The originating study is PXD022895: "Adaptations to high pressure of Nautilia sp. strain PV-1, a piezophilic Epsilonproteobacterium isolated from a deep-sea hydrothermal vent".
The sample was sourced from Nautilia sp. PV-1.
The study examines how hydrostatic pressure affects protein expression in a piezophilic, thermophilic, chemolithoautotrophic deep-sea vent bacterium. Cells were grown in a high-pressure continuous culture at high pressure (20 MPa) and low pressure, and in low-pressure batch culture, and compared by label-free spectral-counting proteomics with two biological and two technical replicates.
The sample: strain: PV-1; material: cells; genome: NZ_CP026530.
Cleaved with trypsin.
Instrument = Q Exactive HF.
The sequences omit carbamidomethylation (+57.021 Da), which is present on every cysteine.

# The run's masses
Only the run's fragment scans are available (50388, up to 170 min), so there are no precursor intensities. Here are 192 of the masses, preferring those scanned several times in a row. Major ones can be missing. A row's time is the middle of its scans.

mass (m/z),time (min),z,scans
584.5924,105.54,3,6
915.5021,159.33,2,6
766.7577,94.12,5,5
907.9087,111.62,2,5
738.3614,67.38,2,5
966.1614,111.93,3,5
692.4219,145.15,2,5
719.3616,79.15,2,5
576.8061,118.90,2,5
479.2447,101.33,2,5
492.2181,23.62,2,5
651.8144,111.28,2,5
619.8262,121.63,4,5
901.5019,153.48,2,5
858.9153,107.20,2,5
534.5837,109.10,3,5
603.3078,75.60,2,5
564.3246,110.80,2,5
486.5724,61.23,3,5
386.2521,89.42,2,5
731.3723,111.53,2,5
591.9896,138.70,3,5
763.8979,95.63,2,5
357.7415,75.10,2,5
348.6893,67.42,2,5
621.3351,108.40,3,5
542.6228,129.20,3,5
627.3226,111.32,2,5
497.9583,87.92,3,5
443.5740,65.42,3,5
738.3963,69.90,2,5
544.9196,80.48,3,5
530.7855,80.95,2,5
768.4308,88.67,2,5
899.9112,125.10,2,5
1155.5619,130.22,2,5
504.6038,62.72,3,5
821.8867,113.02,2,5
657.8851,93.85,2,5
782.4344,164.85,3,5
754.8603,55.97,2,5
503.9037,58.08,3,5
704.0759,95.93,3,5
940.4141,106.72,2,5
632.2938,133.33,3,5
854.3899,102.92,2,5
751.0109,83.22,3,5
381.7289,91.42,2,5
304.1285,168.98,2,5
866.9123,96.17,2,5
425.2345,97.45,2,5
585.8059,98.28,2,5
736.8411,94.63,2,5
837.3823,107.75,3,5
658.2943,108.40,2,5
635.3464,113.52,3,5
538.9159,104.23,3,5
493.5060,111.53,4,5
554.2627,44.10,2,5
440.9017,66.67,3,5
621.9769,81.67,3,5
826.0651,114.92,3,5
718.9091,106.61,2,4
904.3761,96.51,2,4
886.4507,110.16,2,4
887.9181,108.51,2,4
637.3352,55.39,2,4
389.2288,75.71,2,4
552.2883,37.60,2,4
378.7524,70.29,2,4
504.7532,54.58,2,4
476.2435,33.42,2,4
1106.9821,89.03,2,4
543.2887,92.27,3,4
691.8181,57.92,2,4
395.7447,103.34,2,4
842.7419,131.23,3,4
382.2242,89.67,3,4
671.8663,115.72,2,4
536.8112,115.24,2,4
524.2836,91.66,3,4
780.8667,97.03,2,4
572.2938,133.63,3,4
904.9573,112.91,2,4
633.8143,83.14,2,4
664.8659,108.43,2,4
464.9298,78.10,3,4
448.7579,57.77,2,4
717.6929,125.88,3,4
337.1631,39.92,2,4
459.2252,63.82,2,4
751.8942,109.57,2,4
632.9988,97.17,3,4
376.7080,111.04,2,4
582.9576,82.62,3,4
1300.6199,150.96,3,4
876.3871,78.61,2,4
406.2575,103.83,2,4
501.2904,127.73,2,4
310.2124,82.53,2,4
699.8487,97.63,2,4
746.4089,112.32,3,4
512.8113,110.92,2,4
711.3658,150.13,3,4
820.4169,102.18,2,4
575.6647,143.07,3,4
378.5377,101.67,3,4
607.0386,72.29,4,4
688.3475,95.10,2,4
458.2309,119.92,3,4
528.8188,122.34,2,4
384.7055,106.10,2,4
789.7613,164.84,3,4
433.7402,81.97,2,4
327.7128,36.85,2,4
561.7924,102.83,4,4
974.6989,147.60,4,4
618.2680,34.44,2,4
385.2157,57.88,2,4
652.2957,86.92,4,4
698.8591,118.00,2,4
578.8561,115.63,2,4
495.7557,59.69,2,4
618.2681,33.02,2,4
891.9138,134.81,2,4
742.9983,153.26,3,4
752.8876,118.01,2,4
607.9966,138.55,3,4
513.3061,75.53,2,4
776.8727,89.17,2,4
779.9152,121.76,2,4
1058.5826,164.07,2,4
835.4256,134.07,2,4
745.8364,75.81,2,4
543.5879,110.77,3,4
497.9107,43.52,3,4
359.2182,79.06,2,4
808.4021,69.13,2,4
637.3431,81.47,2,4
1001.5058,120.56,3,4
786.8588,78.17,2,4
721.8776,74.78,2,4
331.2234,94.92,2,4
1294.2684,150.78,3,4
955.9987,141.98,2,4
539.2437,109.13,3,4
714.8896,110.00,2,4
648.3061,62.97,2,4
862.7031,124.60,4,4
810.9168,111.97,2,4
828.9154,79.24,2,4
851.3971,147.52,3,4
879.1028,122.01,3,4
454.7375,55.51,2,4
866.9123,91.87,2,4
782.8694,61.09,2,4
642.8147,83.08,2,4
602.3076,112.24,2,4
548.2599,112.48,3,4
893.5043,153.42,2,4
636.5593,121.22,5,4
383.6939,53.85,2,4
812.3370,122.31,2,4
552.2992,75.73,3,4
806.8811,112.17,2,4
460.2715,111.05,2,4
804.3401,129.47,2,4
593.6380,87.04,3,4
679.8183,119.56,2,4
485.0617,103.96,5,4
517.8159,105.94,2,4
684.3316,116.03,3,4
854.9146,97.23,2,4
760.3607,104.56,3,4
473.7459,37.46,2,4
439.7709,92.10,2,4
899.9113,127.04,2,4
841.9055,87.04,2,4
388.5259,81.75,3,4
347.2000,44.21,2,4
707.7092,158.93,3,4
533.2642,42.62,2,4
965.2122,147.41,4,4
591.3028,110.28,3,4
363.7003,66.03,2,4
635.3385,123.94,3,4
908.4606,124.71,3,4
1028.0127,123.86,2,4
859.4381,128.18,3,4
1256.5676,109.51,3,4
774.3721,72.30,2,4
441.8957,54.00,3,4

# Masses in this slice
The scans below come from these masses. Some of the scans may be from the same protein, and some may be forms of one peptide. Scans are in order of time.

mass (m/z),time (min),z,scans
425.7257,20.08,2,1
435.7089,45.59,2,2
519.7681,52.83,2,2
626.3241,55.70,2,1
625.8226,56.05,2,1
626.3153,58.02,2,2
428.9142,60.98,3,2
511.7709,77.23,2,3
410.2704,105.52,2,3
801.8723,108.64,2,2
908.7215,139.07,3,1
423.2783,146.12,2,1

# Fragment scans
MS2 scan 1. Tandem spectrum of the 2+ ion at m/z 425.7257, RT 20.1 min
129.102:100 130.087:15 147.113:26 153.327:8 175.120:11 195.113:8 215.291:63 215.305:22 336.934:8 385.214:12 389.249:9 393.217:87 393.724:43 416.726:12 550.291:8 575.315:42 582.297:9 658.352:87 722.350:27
Fragment annotation: y1 175.120, y3 389.249, y5 575.315, y6 722.350, y6-CH4SO 658.352, precursor-H2O^2+ 416.726
Candidate: KM[+15.9949]ADTIR
Estimated confidence: very likely, 90%
From: Transketolase (tkt, B9L6S7, Nautilia profundicola)

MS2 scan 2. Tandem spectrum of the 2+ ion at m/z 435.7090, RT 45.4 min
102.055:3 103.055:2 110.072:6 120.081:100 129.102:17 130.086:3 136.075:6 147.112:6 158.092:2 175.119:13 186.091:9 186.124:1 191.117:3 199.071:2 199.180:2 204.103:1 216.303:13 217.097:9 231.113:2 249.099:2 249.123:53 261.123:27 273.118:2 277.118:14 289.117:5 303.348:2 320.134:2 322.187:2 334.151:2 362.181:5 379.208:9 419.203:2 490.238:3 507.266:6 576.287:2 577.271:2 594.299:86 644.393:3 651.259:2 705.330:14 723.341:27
Fragment annotation: y1 175.119, y2 322.187, y3 379.208, y4 507.266, y5 594.299, y6 723.341, b2 277.118, y1-NH3 158.092, y4-NH3 490.238, y5-H2O 576.287, y5-NH3 577.271, y6-H2O 705.330, a2 249.123, internal SQG 273.118, Imm-E 102.055, Imm-F 120.081
Candidate: FESQGFR
Estimated confidence: near certain, 99%
From: Transketolase (tkt, B9L6S7, Nautilia profundicola)

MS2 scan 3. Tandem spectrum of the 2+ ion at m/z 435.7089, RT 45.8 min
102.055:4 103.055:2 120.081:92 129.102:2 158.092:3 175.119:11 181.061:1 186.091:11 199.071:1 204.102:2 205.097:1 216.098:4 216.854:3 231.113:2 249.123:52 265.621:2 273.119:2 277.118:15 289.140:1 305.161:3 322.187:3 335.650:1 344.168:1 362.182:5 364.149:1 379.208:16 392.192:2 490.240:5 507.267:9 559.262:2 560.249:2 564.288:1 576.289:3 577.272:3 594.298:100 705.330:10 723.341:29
Same precursor as scan 2 and at about the same time. The peaks in common include scan 2's b2, y1, y2, y3, y4, y5 and y6.
Fragment annotation: y1 175.119, y2 322.187, y3 379.208, y4 507.267, y5 594.298, y6 723.341, b2 277.118, b3 364.149, y1-NH3 158.092, y2-NH3 305.161, y3-NH3 362.182, y4-NH3 490.240, y5-H2O 576.289, y5-NH3 577.272, y5-NH3^2+ 289.140, y6-H2O 705.330, a2 249.123, internal GF 205.097, internal SQ 216.098, internal SQG 273.119, Imm-E 102.055, Imm-F 120.081
Candidate: FESQGFR
Estimated confidence: near certain, 99%
From: Transketolase (tkt, B9L6S7, Nautilia profundicola)

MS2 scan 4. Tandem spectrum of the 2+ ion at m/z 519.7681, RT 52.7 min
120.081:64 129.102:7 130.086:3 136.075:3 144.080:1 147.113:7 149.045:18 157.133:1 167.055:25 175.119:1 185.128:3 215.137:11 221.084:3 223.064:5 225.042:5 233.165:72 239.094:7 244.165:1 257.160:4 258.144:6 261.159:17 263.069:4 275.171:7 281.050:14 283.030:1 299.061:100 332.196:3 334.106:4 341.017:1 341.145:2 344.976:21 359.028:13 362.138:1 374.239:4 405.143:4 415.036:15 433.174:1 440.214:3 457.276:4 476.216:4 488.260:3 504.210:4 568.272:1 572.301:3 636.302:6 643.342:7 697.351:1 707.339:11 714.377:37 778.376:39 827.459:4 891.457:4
Fragment annotation: y1 147.113, y2 275.171, y3 374.239, y5 636.302, y6 707.339, y7 778.376, y8 891.457, b2 261.159, b3 332.196, y1-H2O 129.102, y1-NH3 130.086, y2-H2O 257.160, y2-NH3 258.144, y4-CH4SO 457.276, y5-CH4SO 572.301, y6-CH4SO 643.342, y7-CH4SO 714.377, y8-CH4SO 827.459, a2 233.165, internal LA-CO 157.133, internal LA 185.128, internal DM[+15.9949] 263.069, internal ADM[+15.9949] 334.106, internal DM[+15.9949]V 362.138, internal AADM[+15.9949] 405.143, internal ADM[+15.9949]V 433.174, Imm-F 120.081
Candidate: FLAADM[+15.9949]VQK
Estimated confidence: near certain, 99%
From: Transketolase (tkt, B9L6S7, Nautilia profundicola)

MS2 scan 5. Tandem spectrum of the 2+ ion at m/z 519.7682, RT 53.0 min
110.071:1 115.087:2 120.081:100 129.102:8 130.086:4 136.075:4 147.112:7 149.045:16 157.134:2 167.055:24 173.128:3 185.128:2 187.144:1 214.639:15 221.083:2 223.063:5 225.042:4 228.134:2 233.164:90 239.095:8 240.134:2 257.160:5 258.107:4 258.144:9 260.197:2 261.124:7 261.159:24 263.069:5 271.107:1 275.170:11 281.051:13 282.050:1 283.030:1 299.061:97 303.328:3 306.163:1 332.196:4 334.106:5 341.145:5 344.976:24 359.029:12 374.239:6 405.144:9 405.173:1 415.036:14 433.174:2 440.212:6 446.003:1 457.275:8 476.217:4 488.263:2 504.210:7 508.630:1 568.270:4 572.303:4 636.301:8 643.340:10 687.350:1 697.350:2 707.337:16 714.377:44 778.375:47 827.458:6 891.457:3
Same precursor as scan 4 and at about the same time. Recurring here: that scan's b3, y1, y2, y3, y5, y6, y7 and y8.
Fragment annotation: y1 147.112, y2 275.170, y3 374.239, y5 636.301, y6 707.337, y7 778.375, y8 891.457, b2 261.159, b3 332.196, y1-H2O 129.102, y1-NH3 130.086, y2-H2O 257.160, y2-NH3 258.144, y4-CH4SO 457.275, y5-CH4SO 572.303, y6-CH4SO 643.340, y7-CH4SO 714.377, y8-CH4SO 827.458, a2 233.164, internal LA-CO 157.134, internal LA 185.128, internal VQ 228.134, internal AAD 258.107, internal DM[+15.9949] 263.069, internal ADM[+15.9949] 334.106, internal AADM[+15.9949] 405.144, internal ADM[+15.9949]V 433.174, Imm-F 120.081
Candidate: FLAADM[+15.9949]VQK
Estimated confidence: near certain, 99%
From: Transketolase (tkt, B9L6S7, Nautilia profundicola)

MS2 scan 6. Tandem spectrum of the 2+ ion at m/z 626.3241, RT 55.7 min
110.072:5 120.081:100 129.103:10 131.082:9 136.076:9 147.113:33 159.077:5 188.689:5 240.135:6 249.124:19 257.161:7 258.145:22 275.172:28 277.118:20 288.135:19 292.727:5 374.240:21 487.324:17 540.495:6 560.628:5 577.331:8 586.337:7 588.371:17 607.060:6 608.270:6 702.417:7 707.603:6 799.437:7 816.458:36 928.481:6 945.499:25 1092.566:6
Fragment annotation: y1 147.113, y2 275.172, y3 374.240, y4 487.324, y5 588.371, y6 702.417, y7 816.458, y8 945.499, y9 1092.566, b2 159.077, y1-H2O 129.103, y2-H2O 257.161, y2-NH3 258.145, y7-NH3 799.437, y8-NH3 928.481, b3-H2O 288.135, a2 131.082, internal TF 249.124, internal FE 277.118, Imm-F 120.081
Candidate: GTFENNTLVQK selected as M+1
Estimated confidence: near certain, 99%
From: Cytochrome D ubiquinol oxidase subunit I (NAMH_0093, B9L7C2, Nautilia profundicola)

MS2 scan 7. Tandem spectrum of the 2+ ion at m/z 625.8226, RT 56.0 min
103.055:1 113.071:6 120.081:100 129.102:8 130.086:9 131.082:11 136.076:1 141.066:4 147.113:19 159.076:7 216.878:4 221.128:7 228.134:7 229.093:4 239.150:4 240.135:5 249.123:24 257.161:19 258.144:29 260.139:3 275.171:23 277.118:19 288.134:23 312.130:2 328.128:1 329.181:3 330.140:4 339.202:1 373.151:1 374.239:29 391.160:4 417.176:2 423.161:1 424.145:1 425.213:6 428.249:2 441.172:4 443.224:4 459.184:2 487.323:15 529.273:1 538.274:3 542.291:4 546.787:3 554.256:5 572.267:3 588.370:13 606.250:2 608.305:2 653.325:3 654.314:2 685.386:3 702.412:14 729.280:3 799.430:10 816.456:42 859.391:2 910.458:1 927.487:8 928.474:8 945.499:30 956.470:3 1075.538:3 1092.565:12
Fragment annotation: y1 147.113, y2 275.171, y3 374.239, y4 487.323, y5 588.370, y6 702.412, y7 816.456, y8 945.499, y9 1092.565, y9^2+ 546.787, b2 159.076, y1-H2O 129.102, y1-NH3 130.086, y2-H2O 257.161, y2-NH3 258.144, y6-NH3 685.386, y7-NH3 799.430, y8-H2O 927.487, y8-NH3 928.474, y9-NH3 1075.538, y9-NH3^2+ 538.274, b2-H2O 141.066, b3-H2O 288.134, b4-H2O 417.176, b8-H2O 859.391, a2 131.082, internal TF-CO 221.128, internal VQ 228.134, internal NN 229.093, internal TF 249.123, internal FE 277.118, internal NNT-H2O 312.130, internal NTL 329.181, internal NNT 330.140, internal FEN-H2O 373.151, internal FEN 391.160, internal NTLV 428.249, internal NNTL 443.224, internal ENNT 459.184, Imm-F 120.081
Candidate: GTFENNTLVQK
Estimated confidence: near certain, 99%
From: Cytochrome D ubiquinol oxidase subunit I (NAMH_0093, B9L7C2, Nautilia profundicola)

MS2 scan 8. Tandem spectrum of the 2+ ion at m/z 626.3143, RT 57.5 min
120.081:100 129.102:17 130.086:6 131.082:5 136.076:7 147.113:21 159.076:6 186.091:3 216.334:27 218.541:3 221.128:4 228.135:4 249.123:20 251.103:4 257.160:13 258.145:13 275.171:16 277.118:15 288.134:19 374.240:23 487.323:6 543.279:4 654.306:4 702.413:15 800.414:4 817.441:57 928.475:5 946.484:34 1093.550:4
Against scan 7, the neutral mass is about 0.98 Da heavier. The peaks in common include scan 7's b2, y1, y2, y3, y4 and y6. Moved by the same mass: that scan's y7 to 817.441, y8 to 946.484, y9 to 1093.550.
Fragment annotation: y1 147.113, y2 275.171, y3 374.240, y4 487.323, y6 702.413, y7 817.441, y8 946.484, y9 1093.550, b2 159.076, y1-H2O 129.102, y1-NH3 130.086, y2-H2O 257.160, y2-NH3 258.145, y7-NH3 800.414, y8-H2O 928.475, b3-H2O 288.134, a2 131.082, internal TF-CO 221.128, internal VQ 228.135, internal TF 249.123, internal FE 277.118, Imm-F 120.081
Candidate: GTFEN[+0.9840]NTLVQK
Estimated confidence: very likely, 95%
From: Cytochrome D ubiquinol oxidase subunit I (NAMH_0093, B9L7C2, Nautilia profundicola)

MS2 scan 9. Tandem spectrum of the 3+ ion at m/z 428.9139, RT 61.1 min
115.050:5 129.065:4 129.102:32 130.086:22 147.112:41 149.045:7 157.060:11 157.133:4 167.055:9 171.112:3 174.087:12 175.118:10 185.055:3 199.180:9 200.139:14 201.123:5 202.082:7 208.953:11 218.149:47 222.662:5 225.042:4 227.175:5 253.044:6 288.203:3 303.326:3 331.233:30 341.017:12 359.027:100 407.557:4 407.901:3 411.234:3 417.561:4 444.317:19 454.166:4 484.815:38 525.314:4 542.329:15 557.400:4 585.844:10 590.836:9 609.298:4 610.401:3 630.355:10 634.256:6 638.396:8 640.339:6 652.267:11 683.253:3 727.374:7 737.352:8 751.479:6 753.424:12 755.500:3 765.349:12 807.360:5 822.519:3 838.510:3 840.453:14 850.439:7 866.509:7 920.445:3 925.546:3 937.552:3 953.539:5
Fragment annotation: y1 147.112, y2 218.149, y3 331.233, y4 444.317, y4^2+ 222.662, y5 557.400, y7 755.500, y9^2+ 484.815, y10^2+ 542.329, y11^2+ 585.844, b2 202.082, y1-H2O 129.102, y1-NH3 130.086, y2-H2O 200.139, y2-NH3 201.123, b2-NH3 185.055, a2 174.087
Candidate: NSDGRPTLIIAK
Estimated confidence: near certain, 99%
From: Transketolase (tkt, B9L6S7, Nautilia profundicola)

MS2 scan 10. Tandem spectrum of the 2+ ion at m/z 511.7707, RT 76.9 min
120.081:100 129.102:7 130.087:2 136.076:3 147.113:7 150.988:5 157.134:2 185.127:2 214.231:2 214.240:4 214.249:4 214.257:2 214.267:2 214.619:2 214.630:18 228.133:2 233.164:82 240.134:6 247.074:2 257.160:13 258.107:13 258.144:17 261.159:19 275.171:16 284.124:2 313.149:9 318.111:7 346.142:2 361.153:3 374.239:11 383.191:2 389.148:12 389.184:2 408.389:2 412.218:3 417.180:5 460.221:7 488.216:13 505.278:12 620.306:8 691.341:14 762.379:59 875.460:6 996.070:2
Relative to scan 4, this peptide measures about 15.99 Da lighter. Shared peaks include that scan's b2, y1, y2 and y3. Shifted by that mass: that scan's y5 to 620.306, y6 to 691.341, y7 to 762.379, y8 to 875.460.
Fragment annotation: y1 147.113, y2 275.171, y3 374.239, y4 505.278, y5 620.306, y6 691.341, y7 762.379, y8 875.460, b2 261.159, y1-H2O 129.102, y1-NH3 130.087, y2-H2O 257.160, y2-NH3 258.144, a2 233.164, internal LA-CO 157.134, internal LA 185.127, internal VQ 228.133, internal DM 247.074, internal AAD 258.107, internal ADM 318.111, internal DMV 346.142, internal AADM 389.148, internal ADMV 417.180, Imm-F 120.081
Candidate: FLAADMVQK
Estimated confidence: near certain, 99%
From: Transketolase (tkt, B9L6S7, Nautilia profundicola)

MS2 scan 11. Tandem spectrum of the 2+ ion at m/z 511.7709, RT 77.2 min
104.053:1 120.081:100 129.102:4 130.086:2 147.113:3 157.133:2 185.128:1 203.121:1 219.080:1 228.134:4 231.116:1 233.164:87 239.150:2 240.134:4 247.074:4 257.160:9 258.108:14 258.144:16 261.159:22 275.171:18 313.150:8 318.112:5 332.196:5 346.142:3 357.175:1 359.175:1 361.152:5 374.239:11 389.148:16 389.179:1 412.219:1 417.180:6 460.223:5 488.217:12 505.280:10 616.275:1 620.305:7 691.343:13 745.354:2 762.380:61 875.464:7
Same precursor as scan 10 and at about the same time. Recurring here: that scan's y1, y2, y3, y4, y5, y6, y7 and y8.
Fragment annotation: y1 147.113, y2 275.171, y3 374.239, y4 505.280, y5 620.305, y6 691.343, y7 762.380, y8 875.464, b2 261.159, b3 332.196, y1-H2O 129.102, y1-NH3 130.086, y2-H2O 257.160, y2-NH3 258.144, y7-NH3 745.354, a2 233.164, internal LA-CO 157.133, internal LA 185.128, internal MV-CO 203.121, internal DM-CO 219.080, internal VQ 228.134, internal MV 231.116, internal DM 247.074, internal AAD 258.108, internal ADM 318.112, internal DMV 346.142, internal MVQ 359.175, internal AADM 389.148, internal ADMV 417.180, Imm-M 104.053, Imm-F 120.081
Candidate: FLAADMVQK
Estimated confidence: near certain, 99%
From: Transketolase (tkt, B9L6S7, Nautilia profundicola)

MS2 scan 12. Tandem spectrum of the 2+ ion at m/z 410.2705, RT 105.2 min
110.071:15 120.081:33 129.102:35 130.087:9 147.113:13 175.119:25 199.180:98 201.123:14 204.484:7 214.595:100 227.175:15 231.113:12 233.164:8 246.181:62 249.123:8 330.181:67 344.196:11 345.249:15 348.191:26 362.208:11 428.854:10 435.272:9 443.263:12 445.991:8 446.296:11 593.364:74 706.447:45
Fragment annotation: y1 147.113, y2 246.181, y3 345.249, y4 446.296, y5 593.364, y6 706.447, b2 227.175, y1-H2O 129.102, y1-NH3 130.087, a2 199.180, internal TV 201.123, internal FT-H2O 231.113, internal FT 249.123, internal FTV-H2O 330.181, internal LFT-H2O 344.196, internal FTV 348.191, internal LFT 362.208, Imm-F 120.081
Candidate: ILFTVVK
Estimated confidence: near certain, 99%
From: Cytochrome D ubiquinol oxidase subunit I (NAMH_0093, B9L7C2, Nautilia profundicola)

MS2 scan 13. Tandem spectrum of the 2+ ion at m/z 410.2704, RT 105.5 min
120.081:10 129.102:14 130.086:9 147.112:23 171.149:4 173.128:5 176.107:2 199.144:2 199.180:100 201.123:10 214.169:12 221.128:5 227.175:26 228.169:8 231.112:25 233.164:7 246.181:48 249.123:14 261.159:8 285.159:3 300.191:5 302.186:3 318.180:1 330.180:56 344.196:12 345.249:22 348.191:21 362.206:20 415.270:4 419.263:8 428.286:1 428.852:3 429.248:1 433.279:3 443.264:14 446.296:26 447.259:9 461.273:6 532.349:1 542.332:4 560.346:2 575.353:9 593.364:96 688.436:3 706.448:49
Same precursor as scan 12 and at about the same time. The peaks in common include that scan's b2, y1, y2, y3, y4, y5 and y6.
Fragment annotation: y1 147.112, y2 246.181, y3 345.249, y4 446.296, y5 593.364, y6 706.448, b2 227.175, y1-H2O 129.102, y1-NH3 130.086, y2-H2O 228.169, y4-H2O 428.286, y5-H2O 575.353, y6-H2O 688.436, a2 199.180, internal VV-CO 171.149, internal TV-CO 173.128, internal VV 199.144, internal TV 201.123, internal FT-CO 221.128, internal FT-H2O 231.112, internal LF-CO 233.164, internal FT 249.123, internal LF 261.159, internal TVV 300.191, internal FTV-H2O 330.180, internal LFT-H2O 344.196, internal FTV 348.191, internal LFT 362.206, internal FTVV 447.259, internal LFTV 461.273, Imm-F 120.081
Candidate: ILFTVVK
Estimated confidence: near certain, 99%
From: Cytochrome D ubiquinol oxidase subunit I (NAMH_0093, B9L7C2, Nautilia profundicola)

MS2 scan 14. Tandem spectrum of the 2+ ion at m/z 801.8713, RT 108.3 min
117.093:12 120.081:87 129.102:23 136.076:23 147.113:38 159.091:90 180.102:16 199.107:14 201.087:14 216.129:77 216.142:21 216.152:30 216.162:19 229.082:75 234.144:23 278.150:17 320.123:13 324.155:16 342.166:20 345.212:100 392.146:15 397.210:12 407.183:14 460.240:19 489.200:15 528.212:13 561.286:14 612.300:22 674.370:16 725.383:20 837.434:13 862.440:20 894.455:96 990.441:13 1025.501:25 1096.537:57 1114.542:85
Fragment annotation: y1 147.113, y3 345.212, y4 460.240, y5 561.286, y6 674.370, y7 837.434, y8 894.455, y10 1114.542, b2 229.082, b3 342.166, b4 489.200, y1-H2O 129.102, y10-H2O 1096.537, b3-H2O 324.155, b5-H2O 528.212, a2 201.087, internal PT 199.107, Imm-Y 136.076
Candidate: [+42.0106]-ADLM[+15.9949]GYGYLTDPTK
Estimated confidence: very likely, 85%
From: Cytochrome D ubiquinol oxidase subunit I (NAMH_0093, B9L7C2, Nautilia profundicola)

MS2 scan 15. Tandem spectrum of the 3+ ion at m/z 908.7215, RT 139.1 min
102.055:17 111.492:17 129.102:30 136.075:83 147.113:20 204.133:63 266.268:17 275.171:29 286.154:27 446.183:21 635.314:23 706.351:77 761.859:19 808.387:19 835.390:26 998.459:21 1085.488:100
Fragment annotation: y1 147.113, y2 204.133, y3 275.171, y6 635.314, y7 706.351, y8 835.390, y9 998.459, y10 1085.488, b2 286.154, b3 446.183, y1-H2O 129.102, Imm-E 102.055, Imm-Y 136.075
Candidate: VWCFCGDGDLEEGISYEACSLAGK selected as M+1
Estimated confidence: very likely, 90%
From: Transketolase (tkt, B9L6S7, Nautilia profundicola)

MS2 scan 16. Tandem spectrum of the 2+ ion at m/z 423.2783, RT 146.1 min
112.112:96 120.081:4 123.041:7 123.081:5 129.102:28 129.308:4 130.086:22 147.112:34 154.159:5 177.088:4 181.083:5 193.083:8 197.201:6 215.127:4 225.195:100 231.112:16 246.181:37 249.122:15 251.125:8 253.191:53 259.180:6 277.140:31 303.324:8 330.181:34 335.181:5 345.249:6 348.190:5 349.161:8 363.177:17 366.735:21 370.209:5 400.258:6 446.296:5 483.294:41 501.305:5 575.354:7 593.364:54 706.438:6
Against scan 12, the neutral mass is about 26.02 Da heavier. Shared peaks include scan 12's y1, y2, y3, y4 and y5. Moved by the same mass: that scan's b2 to 253.191.
Fragment annotation: y1 147.112, y2 246.181, y3 345.249, y4 446.296, y5 593.364, b2 253.191, b3 400.258, b4 501.305, y1-H2O 129.102, y1-NH3 130.086, y5-H2O 575.354, b4-H2O 483.294, a1 112.112, a2 225.195, internal FT-H2O 231.112, internal FT 249.122, internal FTV-H2O 330.181, internal FTV 348.190, Imm-F 120.081
Candidate: [+26.0157]-ILFTVVK
Estimated confidence: very likely, 90%
From: Cytochrome D ubiquinol oxidase subunit I (NAMH_0093, B9L7C2, Nautilia profundicola)

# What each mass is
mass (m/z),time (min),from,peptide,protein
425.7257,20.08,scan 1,KM[+15.9949]ADTIR,tkt
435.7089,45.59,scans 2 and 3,FESQGFR,tkt
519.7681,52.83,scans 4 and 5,FLAADM[+15.9949]VQK,tkt
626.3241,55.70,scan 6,GTFENNTLVQK selected as M+1,Cytochrome D ubiquinol oxidase subunit I (B9L7C2)
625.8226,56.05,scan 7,GTFENNTLVQK,Cytochrome D ubiquinol oxidase subunit I (B9L7C2)
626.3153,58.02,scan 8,GTFEN[+0.9840]NTLVQK,Cytochrome D ubiquinol oxidase subunit I (B9L7C2)
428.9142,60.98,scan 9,NSDGRPTLIIAK,tkt
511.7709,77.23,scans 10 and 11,FLAADMVQK,tkt
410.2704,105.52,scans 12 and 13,ILFTVVK,Cytochrome D ubiquinol oxidase subunit I (B9L7C2)
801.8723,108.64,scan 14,[+42.0106]-ADLM[+15.9949]GYGYLTDPTK,Cytochrome D ubiquinol oxidase subunit I (B9L7C2)
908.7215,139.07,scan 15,VWCFCGDGDLEEGISYEACSLAGK selected as M+1,tkt
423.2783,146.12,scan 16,[+26.0157]-ILFTVVK,Cytochrome D ubiquinol oxidase subunit I (B9L7C2)

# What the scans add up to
- Scans 1, 2, 3, 4, 5, 9, 10, 11 and 15: 5 peptides of Transketolase (tkt, B9L6S7, Nautilia profundicola). These scans cover residues 6-21, 143-166, 199-205 and 226-237 of its 618 residues.
- Scans 6, 7, 8, 12, 13, 14 and 16: 3 peptides of Cytochrome D ubiquinol oxidase subunit I (NAMH_0093, B9L7C2, Nautilia profundicola). These scans cover residues 384-397, 433-443 and 511-517 of its 524 residues.